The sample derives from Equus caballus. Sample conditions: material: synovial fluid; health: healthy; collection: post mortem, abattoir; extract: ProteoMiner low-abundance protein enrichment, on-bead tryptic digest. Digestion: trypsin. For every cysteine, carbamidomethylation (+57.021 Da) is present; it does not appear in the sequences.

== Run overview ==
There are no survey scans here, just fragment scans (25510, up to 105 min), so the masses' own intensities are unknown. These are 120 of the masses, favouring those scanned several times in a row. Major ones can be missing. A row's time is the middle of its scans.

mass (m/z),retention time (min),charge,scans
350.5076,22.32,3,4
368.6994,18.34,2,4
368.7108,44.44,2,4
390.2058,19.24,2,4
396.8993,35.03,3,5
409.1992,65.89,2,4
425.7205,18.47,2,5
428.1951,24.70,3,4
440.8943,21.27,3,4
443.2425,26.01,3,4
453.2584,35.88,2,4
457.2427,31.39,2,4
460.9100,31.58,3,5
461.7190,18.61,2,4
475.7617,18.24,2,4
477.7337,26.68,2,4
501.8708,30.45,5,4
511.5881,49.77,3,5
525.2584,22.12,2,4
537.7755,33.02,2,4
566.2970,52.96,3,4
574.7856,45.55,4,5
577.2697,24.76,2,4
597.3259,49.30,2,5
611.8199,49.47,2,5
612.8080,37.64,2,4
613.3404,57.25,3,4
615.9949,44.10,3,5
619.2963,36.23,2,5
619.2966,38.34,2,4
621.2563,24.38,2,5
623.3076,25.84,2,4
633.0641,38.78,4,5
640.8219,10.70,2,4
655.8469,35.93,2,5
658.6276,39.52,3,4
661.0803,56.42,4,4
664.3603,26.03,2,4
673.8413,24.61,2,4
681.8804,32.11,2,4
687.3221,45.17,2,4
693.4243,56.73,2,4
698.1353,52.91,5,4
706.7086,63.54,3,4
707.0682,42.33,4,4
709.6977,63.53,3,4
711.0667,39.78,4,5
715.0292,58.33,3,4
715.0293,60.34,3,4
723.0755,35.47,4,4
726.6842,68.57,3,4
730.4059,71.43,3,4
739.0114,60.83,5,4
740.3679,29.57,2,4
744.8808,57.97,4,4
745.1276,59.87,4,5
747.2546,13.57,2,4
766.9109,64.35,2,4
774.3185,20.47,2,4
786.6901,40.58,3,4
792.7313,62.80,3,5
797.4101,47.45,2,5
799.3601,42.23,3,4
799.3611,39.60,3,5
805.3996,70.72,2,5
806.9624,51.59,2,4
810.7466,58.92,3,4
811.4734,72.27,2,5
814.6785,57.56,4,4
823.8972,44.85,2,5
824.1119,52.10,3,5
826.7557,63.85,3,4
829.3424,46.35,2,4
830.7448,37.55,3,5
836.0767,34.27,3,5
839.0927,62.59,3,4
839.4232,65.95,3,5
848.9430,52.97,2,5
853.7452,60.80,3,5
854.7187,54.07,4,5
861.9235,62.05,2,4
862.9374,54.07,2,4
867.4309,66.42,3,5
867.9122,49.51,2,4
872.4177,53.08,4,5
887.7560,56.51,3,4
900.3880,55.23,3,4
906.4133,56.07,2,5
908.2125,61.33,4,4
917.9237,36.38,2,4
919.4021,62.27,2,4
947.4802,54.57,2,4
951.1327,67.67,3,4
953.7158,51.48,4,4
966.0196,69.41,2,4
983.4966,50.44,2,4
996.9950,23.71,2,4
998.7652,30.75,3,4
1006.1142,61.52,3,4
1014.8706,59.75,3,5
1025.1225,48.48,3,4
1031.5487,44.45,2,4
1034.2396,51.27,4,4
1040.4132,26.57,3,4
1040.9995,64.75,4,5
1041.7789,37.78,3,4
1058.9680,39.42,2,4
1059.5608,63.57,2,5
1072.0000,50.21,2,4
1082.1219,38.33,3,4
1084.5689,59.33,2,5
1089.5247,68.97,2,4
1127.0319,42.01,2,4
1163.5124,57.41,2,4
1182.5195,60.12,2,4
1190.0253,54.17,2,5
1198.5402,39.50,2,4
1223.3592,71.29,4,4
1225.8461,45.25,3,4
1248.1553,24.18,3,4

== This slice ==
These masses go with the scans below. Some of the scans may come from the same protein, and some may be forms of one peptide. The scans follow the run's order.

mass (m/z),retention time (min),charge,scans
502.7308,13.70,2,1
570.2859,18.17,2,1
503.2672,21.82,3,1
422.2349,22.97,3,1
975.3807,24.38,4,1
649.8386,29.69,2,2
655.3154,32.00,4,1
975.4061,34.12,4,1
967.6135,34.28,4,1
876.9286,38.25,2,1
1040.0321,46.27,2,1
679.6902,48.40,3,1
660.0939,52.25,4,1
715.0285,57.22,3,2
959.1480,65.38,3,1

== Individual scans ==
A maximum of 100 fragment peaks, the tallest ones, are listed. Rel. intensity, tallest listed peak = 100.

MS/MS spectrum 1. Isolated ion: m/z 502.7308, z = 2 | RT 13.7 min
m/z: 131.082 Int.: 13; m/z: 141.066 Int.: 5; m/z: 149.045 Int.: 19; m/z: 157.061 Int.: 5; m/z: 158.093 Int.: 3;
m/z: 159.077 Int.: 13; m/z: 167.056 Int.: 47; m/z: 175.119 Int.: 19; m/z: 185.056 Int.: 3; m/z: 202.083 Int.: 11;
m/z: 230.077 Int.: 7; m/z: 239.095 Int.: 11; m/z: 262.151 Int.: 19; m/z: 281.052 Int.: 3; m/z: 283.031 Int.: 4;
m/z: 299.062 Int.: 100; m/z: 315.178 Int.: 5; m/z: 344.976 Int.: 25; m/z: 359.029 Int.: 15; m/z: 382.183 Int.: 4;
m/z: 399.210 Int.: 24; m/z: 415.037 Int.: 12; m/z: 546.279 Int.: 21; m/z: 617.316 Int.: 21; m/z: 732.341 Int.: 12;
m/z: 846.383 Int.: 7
Matched peaks: 399.21 = y3, 617.32 = y5, 546.28 = y4, 175.12 = y1, 262.15 = y2, 159.08 = b2, 131.08 = a2, 732.34 = y6, 846.38 = y7, 141.07 = b2-18, 382.18 = y3-17, 158.09 = y1-17
ID: ASNDAFHSR, high, 99%

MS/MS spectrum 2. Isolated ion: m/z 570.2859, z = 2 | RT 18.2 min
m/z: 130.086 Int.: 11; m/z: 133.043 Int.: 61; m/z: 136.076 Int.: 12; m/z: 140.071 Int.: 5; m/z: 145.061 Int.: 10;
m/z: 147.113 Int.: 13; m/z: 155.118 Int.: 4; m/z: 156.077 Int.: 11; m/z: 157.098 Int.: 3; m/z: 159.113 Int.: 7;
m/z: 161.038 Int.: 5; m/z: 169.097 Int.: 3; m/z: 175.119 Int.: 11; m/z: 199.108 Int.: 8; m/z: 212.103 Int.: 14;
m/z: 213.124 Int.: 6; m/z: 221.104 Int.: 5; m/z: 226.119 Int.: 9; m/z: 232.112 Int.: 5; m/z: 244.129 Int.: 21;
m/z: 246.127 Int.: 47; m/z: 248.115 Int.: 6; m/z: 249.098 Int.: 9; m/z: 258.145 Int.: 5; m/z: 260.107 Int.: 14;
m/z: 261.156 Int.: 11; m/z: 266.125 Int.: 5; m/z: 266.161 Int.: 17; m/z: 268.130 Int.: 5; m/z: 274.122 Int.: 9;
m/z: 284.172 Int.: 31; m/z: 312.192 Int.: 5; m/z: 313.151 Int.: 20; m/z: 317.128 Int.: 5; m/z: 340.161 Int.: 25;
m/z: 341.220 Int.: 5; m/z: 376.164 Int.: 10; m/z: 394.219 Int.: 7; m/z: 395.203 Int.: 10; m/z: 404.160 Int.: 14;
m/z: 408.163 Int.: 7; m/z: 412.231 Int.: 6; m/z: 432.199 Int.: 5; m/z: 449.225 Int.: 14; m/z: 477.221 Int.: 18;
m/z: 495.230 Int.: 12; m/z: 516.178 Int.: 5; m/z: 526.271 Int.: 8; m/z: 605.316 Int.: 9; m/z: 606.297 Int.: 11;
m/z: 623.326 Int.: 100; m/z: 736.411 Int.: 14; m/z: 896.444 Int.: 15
Matched peaks: 623.33 = y5, 133.04 = imm. C(cam), 284.17 = y2, 340.16 = internal PNQ, 244.13 = b3, 477.22 = internal PNQH, 266.16 = y2-18, 896.44 = y7, 736.41 = y6, 404.16 = b4, 147.11 = y1, 606.30 = y5-17, 130.09 = y1-17, 376.16 = a4, 395.20 = y3-17, 145.06 = b2, 226.12 = b3-18, 526.27 = y4, 394.22 = y3-18, 412.23 = y3, 317.13 = internal GVC
ID: SGVCIPNQHK, high, 99%

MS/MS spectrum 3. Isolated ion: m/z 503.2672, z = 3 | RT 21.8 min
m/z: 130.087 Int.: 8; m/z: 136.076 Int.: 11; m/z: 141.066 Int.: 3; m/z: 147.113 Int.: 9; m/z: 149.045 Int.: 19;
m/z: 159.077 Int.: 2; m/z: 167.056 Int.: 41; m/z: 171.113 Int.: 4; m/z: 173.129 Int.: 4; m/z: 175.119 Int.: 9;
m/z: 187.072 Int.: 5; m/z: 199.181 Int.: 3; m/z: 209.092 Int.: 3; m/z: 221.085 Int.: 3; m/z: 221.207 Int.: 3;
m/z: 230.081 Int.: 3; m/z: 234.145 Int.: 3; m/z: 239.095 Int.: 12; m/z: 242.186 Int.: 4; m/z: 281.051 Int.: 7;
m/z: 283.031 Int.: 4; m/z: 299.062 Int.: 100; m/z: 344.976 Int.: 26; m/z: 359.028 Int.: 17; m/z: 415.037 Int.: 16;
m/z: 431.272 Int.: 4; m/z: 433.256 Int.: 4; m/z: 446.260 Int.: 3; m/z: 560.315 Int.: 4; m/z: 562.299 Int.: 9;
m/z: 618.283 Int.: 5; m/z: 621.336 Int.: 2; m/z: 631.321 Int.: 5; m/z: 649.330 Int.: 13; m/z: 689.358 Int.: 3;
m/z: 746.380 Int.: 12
Matched peaks: 649.33 = b5, 746.38 = y6, 136.08 = imm. Y, 562.30 = b4, 147.11 = y1, 130.09 = y1-17, 631.32 = b5-18, 560.32 = y4, 431.27 = y3, 433.26 = b3, 689.36 = y5, 621.34 = a5
ID: RYLESLGEEQRK, high, 99%

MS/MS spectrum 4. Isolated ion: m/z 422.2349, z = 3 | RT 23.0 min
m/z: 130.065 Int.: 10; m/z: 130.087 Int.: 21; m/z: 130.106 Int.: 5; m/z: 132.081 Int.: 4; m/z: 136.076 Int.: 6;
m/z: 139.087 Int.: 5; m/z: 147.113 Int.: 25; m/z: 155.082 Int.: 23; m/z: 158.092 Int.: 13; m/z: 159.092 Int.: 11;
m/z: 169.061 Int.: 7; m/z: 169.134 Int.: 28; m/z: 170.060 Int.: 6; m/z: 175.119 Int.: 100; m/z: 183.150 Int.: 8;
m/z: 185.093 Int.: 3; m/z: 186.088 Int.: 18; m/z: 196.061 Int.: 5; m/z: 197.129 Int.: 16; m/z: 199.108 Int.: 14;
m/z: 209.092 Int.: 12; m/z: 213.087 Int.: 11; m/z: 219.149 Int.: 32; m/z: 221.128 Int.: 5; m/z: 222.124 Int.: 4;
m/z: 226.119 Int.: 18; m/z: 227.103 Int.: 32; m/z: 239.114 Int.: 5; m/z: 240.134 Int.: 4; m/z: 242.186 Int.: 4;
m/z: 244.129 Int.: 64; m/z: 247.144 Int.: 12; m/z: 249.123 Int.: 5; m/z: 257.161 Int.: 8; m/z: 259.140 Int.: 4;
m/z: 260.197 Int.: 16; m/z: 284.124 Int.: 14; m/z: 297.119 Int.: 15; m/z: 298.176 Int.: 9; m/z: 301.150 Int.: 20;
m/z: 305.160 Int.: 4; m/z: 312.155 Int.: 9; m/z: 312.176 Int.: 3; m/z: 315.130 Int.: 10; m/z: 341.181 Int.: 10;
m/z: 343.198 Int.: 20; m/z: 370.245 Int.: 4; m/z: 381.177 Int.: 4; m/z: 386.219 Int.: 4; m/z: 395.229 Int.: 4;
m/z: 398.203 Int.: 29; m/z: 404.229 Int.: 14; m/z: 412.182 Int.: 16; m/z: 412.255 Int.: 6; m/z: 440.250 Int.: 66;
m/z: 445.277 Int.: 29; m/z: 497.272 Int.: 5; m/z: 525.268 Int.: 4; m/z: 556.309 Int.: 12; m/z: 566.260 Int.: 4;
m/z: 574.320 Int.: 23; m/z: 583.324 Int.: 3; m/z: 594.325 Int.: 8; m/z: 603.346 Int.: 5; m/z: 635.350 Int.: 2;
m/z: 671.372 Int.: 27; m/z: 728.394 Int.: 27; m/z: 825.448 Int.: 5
Matched peaks: 440.25 = b4, 244.13 = b2, 227.10 = b2-17, 445.28 = y4, 169.13 = internal PV-28, 671.37 = y6, 728.39 = y7, 147.11 = y1, 155.08 = internal PG, 574.32 = y5, 130.09 = y1-17, 186.09 = internal GQ, 226.12 = b2-18, 260.20 = y2, 412.18 = internal PEGQ, 197.13 = internal PV, 297.12 = internal EGQ-18, 284.12 = internal GPE, 158.09 = internal GQ-28, 556.31 = y5-18, 213.09 = internal DP, 341.18 = b3, 315.13 = internal EGQ, 312.16 = internal DPV, 594.33 = b6, 412.26 = a4, 825.45 = y8, 525.27 = internal PEGQL, 566.26 = internal PGPEGQ, 381.18 = internal PGPE, 370.25 = y3-18, 242.19 = y2-18, 185.09 = internal DP-28
ID: KDPVPGPEGQLK, high, 99%

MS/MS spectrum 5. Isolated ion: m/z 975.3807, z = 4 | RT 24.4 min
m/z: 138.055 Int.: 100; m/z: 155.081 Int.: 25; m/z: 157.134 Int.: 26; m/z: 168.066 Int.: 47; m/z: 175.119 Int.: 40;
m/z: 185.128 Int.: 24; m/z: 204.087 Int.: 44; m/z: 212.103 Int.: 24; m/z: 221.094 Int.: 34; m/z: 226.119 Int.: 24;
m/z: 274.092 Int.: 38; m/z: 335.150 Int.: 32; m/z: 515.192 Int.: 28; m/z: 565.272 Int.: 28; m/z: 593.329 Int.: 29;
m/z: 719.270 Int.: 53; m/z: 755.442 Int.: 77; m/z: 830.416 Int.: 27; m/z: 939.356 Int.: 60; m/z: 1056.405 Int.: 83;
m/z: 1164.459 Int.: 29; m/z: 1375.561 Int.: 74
Matched peaks: 1056.41 = b10, 1375.56 = y12, 939.36 = y7, 719.27 = y5, 175.12 = y1, 335.15 = y2, 1164.46 = y9, 515.19 = internal PCEQ, 565.27 = b6, 157.13 = a2, 155.08 = internal PG, 185.13 = b2, 212.10 = internal PGG, 226.12 = internal PQ
ID: LAADGHSCEDPCAHAPCEQQCEPGGPQGYSCHCR, fairly high, 90%

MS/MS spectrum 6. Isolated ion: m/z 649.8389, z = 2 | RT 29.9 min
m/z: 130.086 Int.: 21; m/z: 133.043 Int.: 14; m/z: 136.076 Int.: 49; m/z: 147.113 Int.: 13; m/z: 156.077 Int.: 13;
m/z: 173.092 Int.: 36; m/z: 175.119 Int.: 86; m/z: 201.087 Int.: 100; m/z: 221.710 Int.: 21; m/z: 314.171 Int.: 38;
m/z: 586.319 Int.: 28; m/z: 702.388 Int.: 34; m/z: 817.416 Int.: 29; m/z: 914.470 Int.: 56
Matched peaks: 201.09 = b2, 175.12 = y1, 914.47 = y9, 314.17 = b3, 173.09 = a2, 702.39 = y7, 817.42 = y8
ID: AELAPDGQGATLR, high, 99%

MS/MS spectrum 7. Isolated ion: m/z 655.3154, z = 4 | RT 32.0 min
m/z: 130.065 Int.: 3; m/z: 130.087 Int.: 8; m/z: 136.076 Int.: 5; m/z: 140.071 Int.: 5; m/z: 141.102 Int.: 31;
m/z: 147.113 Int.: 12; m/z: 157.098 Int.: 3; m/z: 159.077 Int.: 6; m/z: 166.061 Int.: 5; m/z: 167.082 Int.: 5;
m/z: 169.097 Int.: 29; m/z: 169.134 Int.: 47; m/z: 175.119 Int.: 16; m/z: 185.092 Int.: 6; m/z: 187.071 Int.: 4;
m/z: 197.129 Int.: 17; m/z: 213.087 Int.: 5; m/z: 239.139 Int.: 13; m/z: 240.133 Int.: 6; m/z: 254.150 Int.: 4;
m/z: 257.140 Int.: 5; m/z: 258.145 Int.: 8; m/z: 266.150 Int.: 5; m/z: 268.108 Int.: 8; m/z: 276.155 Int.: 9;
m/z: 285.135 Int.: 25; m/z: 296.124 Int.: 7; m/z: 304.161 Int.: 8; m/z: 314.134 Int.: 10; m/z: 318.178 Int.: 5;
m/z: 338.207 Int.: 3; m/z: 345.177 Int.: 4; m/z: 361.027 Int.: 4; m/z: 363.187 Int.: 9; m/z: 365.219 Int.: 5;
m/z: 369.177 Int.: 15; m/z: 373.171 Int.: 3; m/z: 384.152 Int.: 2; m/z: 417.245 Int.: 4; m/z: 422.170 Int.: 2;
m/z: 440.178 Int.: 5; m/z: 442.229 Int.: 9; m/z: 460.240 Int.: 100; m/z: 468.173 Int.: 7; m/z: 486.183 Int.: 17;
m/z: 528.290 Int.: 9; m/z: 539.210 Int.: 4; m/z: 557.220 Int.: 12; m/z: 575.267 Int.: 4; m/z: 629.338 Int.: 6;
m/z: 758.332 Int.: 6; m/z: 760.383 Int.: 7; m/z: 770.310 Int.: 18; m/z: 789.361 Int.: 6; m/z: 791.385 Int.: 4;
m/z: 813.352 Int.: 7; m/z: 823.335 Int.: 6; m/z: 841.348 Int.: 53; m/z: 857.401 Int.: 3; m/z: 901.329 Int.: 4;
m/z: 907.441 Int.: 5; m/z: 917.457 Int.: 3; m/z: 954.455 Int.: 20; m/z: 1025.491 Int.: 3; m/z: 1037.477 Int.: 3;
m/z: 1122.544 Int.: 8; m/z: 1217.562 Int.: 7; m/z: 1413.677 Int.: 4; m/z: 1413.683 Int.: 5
Matched peaks: 460.24 = y4, 841.35 = b8, 169.13 = internal PV-28, 141.10 = internal AP-28, 169.10 = internal AP, 285.14 = b2, 770.31 = b7, 197.13 = internal PV, 486.18 = internal PDTGD, 369.18 = internal PVGD, 147.11 = y1, 557.22 = internal PDTGDA, 314.13 = internal PDT, 363.19 = y3, 442.23 = y4-18, 276.16 = y2, 130.09 = y1-17, 258.15 = y2-18, 813.35 = a8, 1217.56 = y11, 296.12 = internal PDT-18, 159.08 = internal TG, 789.36 = y7, 823.34 = b8-18, 185.09 = internal PS, 1413.68 = y13, 213.09 = internal PD, 365.22 = internal APVP, 266.15 = internal PAP, 167.08 = internal PS-18, 257.14 = a2, 254.15 = internal PVG, 575.27 = y5, 345.18 = y3-18, 791.39 = y15^2, 187.07 = internal DA, 917.46 = y8, 157.10 = internal VG, 1037.48 = b10
ID: FHPDTGDAPVPAPVGDQKDVDPSEK, high, 99%

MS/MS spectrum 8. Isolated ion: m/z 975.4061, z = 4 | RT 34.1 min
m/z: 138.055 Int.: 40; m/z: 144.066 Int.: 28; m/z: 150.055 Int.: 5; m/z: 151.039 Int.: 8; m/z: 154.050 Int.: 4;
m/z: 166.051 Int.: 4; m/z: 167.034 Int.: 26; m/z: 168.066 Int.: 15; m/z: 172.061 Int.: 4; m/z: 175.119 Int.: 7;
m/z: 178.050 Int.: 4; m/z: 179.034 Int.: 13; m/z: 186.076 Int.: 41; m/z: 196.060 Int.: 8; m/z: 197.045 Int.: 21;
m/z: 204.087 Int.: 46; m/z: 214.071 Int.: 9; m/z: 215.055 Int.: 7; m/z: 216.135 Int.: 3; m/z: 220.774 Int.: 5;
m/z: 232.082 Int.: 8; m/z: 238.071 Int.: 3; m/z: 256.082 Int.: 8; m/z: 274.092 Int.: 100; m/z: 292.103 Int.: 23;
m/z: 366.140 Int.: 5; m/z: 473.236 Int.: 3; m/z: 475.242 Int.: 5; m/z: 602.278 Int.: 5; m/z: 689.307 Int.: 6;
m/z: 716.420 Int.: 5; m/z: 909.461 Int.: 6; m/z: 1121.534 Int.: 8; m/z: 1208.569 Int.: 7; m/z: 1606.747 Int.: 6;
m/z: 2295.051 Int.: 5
Matched peaks: 274.09 = NeuAc-H2O oxonium, 204.09 = HexNAc oxonium, 186.08 = HexNAc-H2O oxonium, 138.06 = HexNAc fragment oxonium, 144.07 = HexNAc fragment oxonium, 292.10 = NeuAc oxonium, 168.07 = HexNAc-2H2O oxonium, 1121.53 = y9, 1208.57 = y10, 175.12 = y1, 1606.75 = y14, 909.46 = y7, 689.31 = b7, 2295.05 = Y0, 366.14 = HexHexNAc oxonium, 475.24 = y3, 602.28 = b6, 216.14 = internal SK, 473.24 = b5
ID: GASKEESPATESPDTGLYYHR plus O-linked sugar of composition HexNAc2Hex2NeuAc3 (+1603.551 Da), site not determined, fairly high, 90%

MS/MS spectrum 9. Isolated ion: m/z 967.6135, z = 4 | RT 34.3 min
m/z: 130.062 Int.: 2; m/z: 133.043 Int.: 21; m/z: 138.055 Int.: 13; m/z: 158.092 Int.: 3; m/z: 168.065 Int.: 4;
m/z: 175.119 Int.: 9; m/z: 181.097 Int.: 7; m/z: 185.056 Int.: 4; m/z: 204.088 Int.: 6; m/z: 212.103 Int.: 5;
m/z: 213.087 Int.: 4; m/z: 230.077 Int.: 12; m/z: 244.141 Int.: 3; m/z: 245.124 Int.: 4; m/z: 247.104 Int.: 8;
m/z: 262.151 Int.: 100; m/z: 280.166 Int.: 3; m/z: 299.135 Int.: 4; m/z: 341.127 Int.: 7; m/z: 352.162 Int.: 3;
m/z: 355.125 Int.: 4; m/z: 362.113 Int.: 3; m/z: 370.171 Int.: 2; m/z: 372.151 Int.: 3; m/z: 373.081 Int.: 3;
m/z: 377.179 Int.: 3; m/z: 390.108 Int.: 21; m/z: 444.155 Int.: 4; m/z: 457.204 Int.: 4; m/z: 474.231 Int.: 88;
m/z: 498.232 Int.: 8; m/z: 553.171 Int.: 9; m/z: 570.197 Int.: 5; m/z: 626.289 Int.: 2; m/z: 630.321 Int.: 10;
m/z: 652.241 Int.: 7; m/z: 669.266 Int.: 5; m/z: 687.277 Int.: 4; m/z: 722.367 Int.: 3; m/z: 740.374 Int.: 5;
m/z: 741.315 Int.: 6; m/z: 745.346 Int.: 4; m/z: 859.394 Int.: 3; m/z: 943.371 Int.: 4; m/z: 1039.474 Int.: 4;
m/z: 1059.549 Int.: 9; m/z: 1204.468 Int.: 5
Matched peaks: 262.15 = y2, 474.23 = y4, 390.11 = b3, 133.04 = imm. C(cam), 230.08 = b2, 630.32 = y6, 175.12 = y1, 498.23 = internal PNSAQ, 669.27 = b6-18, 570.20 = b5-18, 212.10 = internal PN, 1204.47 = y11, 299.14 = internal PNS, 687.28 = b6, 457.20 = y4-17, 245.12 = y2-17, 745.35 = y7, 213.09 = internal PD, 158.09 = y1-17, 373.08 = b3-17, 377.18 = y3, 244.14 = y2-18, 372.15 = internal QQD, 362.11 = a3, 859.39 = y8, 626.29 = internal PNSAQQ, 370.17 = internal PNSA
ID: DNCPTVPNSAQQDSDSDGQGDACDEDDDNDGVPDSR, fairly high, 90%

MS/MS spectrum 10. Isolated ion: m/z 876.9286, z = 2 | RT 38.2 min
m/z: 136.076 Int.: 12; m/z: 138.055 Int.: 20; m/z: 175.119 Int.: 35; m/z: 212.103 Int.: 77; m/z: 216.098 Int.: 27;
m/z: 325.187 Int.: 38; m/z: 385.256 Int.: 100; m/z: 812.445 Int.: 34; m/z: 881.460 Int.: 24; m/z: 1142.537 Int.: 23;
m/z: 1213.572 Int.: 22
Matched peaks: 385.26 = y3, 212.10 = internal PN, 325.19 = internal PNL, 175.12 = y1, 216.10 = b2, 881.46 = y7, 1142.54 = y9, 1213.57 = y10
ID: SQPNLATCPFHDPLR, fairly high, 90%

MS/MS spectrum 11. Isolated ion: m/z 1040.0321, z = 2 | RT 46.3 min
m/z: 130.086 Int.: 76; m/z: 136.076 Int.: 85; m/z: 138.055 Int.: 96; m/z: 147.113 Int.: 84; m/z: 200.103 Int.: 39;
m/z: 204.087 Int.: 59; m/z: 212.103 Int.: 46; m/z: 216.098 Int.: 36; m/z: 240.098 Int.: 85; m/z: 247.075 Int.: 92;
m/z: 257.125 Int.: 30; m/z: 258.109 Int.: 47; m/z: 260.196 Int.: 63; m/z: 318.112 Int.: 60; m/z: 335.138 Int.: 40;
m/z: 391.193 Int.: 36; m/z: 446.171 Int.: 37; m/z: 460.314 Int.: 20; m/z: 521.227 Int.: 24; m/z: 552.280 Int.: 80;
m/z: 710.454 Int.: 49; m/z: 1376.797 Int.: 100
Matched peaks: 1376.80 = y12, 247.08 = b2, 240.10 = internal QE-18, 147.11 = y1, 130.09 = y1-17, 260.20 = y2, 318.11 = b3, 710.45 = y6, 258.11 = internal QE, 212.10 = internal PN, 200.10 = internal AQ, 446.17 = b4, 257.13 = internal QQ, 460.31 = y4
ID: MDAQQEPNVQLDHLSLLK, fairly high, 90%

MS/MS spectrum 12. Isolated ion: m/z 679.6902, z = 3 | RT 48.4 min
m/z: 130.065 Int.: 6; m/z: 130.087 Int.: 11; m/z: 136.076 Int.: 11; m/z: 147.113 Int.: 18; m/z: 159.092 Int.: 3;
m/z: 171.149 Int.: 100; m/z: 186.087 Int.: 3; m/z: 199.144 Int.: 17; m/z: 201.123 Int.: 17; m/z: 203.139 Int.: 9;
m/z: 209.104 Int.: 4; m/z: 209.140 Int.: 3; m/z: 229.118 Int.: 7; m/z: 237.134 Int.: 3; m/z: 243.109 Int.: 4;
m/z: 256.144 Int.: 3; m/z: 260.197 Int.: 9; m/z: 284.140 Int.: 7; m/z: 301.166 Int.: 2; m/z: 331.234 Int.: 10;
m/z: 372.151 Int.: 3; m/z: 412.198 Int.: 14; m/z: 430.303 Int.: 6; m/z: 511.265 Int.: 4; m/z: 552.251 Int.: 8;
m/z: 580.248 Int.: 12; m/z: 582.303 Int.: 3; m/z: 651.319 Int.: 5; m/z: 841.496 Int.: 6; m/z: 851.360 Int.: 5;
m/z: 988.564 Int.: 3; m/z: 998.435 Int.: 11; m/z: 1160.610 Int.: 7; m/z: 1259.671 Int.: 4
Matched peaks: 171.15 = a2, 147.11 = y1, 199.14 = b2, 412.20 = internal PWQ, 130.09 = y1-17, 331.23 = y3, 260.20 = y2, 1160.61 = y10, 284.14 = internal PW, 430.30 = y4, 841.50 = y7, 243.11 = internal GGQ, 209.10 = internal AH, 511.27 = internal PWQV, 1259.67 = y11, 159.09 = imm. W, 582.30 = internal PWQVA, 186.09 = internal GQ, 372.15 = internal GGQE, 237.13 = internal HV, 256.14 = internal PW-28, 209.14 = internal HV-28, 988.56 = y8
ID: VVGGQEAHVGDFPWQVAIK, high, 99%

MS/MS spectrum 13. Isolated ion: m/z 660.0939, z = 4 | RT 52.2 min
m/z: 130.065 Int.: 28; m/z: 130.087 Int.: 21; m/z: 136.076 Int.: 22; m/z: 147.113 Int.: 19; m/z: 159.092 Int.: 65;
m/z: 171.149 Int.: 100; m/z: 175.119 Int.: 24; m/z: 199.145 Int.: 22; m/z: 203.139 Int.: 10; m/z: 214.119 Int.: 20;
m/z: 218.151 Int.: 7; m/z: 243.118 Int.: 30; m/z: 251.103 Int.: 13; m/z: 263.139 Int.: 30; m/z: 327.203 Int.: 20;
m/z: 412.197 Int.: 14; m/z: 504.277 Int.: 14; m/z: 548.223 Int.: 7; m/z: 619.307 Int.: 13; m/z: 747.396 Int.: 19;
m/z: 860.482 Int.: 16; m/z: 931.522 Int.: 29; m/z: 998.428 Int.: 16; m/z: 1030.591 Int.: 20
Compared with scan 12, the neutral mass is about 600.30 Da heavier. Shared peaks include scan 12's b2. Moved by the same mass: that scan's y1 to 747.40 (y6 here), y2 to 860.48 (y7 here), y3 to 931.52 (y8 here), y4 to 1030.59 (y9 here).
Matched peaks: 171.15 = a2, 159.09 = imm. W, 931.52 = y8, 175.12 = y1, 199.15 = b2, 214.12 = internal VGG, 1030.59 = y9, 747.40 = y6, 860.48 = y7, 412.20 = internal PWQ, 504.28 = y4, 619.31 = y5
ID: VVGGQEAHVGDFPWQVAIKDVTER, fairly high, 90%

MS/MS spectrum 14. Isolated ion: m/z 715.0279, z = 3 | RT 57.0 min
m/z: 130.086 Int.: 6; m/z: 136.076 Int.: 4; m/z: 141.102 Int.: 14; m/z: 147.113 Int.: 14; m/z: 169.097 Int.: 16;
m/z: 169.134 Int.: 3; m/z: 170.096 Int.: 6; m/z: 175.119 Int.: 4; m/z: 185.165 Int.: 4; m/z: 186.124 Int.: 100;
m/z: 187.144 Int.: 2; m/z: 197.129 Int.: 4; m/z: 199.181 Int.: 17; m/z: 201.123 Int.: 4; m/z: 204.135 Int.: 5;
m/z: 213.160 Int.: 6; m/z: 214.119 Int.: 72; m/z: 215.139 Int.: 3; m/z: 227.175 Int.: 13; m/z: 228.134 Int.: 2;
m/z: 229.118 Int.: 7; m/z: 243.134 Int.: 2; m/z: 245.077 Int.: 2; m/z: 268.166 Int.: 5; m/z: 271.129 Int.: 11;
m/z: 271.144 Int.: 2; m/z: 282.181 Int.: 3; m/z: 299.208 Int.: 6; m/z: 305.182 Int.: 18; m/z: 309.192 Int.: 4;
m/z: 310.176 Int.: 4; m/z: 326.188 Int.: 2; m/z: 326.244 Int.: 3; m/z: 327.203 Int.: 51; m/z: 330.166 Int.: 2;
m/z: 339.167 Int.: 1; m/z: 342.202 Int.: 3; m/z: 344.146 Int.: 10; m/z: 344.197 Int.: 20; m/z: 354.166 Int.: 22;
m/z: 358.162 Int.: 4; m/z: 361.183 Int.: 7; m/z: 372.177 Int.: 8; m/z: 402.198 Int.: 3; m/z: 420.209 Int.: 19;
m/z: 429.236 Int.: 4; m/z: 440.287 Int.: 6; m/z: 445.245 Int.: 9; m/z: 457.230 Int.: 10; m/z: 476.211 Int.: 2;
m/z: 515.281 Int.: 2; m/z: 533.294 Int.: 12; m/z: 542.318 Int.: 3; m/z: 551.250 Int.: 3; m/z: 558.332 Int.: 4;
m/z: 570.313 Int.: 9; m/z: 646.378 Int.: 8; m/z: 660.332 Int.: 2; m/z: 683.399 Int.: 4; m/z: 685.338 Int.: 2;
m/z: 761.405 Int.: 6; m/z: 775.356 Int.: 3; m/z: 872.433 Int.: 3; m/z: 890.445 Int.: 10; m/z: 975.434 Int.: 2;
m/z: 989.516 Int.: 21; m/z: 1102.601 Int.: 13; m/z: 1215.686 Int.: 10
Matched peaks: -
ID: not identified
Part of the spectrum fits: NVLIVEDIIDTGK [z=2] - 147.11 = y1, 204.14 = y2, 214.12 = b2, 305.18 = y3, 327.20 = b3, 420.21 = y4, 440.29 = b4, 533.29 = y5, 646.38 = y6, 761.41 = y7, 890.45 = y8, 989.52 = y9, 1102.60 = y10, 1215.69 = y11

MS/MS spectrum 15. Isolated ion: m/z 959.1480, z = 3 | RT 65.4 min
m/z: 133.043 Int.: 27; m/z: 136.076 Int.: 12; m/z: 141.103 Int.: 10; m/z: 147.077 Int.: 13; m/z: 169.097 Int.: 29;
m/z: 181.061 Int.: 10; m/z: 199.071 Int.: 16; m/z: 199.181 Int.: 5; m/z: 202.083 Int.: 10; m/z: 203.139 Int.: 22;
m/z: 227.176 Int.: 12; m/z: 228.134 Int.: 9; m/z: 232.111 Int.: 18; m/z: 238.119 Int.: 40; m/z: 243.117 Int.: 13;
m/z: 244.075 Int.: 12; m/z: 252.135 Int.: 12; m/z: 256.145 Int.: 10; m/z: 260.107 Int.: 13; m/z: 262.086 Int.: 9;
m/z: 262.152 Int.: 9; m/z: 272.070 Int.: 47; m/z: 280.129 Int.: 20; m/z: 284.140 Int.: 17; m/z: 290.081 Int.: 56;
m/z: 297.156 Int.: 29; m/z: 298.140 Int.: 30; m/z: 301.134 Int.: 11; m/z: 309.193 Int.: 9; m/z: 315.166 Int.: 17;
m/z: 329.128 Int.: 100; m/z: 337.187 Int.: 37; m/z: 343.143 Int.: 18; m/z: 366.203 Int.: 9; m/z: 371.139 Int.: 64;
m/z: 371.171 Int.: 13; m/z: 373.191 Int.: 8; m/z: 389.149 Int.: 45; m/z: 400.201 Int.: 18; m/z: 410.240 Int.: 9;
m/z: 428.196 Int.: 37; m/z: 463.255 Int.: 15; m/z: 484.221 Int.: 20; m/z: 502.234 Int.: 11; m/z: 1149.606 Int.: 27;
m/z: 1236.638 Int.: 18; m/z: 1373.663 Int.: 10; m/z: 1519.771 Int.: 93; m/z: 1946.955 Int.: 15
Matched peaks: 329.13 = internal PAC, 1519.77 = y12, 371.14 = b3-18, 290.08 = b2, 272.07 = b2-18, 389.15 = b3, 428.20 = internal PACV, 297.16 = internal LNS-18, 1149.61 = y9, 133.04 = imm. C(cam), 484.22 = b4-18, 1236.64 = y10, 315.17 = internal LNS, 1946.96 = y16, 371.17 = internal PWS, 136.08 = imm. Y, 502.23 = b4, 262.09 = a2, 373.19 = internal CVL
ID: ECVLLNSIPACVPWSPYLFRPNDK, fairly high, 90%

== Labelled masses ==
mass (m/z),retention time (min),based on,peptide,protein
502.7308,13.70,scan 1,ASNDAFHSR,CST3
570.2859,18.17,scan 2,SGVCIPNQHK,CFI
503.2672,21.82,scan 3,RYLESLGEEQRK,NUCB1
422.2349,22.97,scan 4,KDPVPGPEGQLK,NUCB1
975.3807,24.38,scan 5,LAADGHSCEDPCAHAPCEQQCEPGGPQGYSCHCR,CD248
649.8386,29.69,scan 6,AELAPDGQGATLR,BPIFA2
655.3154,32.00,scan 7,FHPDTGDAPVPAPVGDQKDVDPSEK,NUCB1
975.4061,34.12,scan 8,"GASKEESPATESPDTGLYYHR, carrying O-linked sugar of composition HexNAc2Hex2NeuAc3 (+1603.551 Da) at an undetermined site",a variant or close relative of NUCB1
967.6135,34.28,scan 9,DNCPTVPNSAQQDSDSDGQGDACDEDDDNDGVPDSR,COMP
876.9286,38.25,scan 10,SQPNLATCPFHDPLR,CST3
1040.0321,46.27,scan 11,MDAQQEPNVQLDHLSLLK,NUCB1
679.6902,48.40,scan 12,VVGGQEAHVGDFPWQVAIK,CFI
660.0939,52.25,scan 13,VVGGQEAHVGDFPWQVAIKDVTER,CFI
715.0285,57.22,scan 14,unassigned,-
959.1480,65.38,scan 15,ECVLLNSIPACVPWSPYLFRPNDK,CFI

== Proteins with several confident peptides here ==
- Scans 1 and 10: 2 peptides of Cystatin C (CST3, A0A3Q2I5T2). These scans cover residues 62-70 and 101-115 of its 142 residues.
- Scans 2, 12, 13 and 15: 4 peptides of Complement factor I (CFI, A0A9L0RE17). These scans cover residues 327-336, 428-451 and 531-554 of its 671 residues.
- Scans 3, 4, 7, 8 and 11: 5 peptides of Nucleobindin-1 (NUCB1, A0A3Q2KN19) or of its close relatives.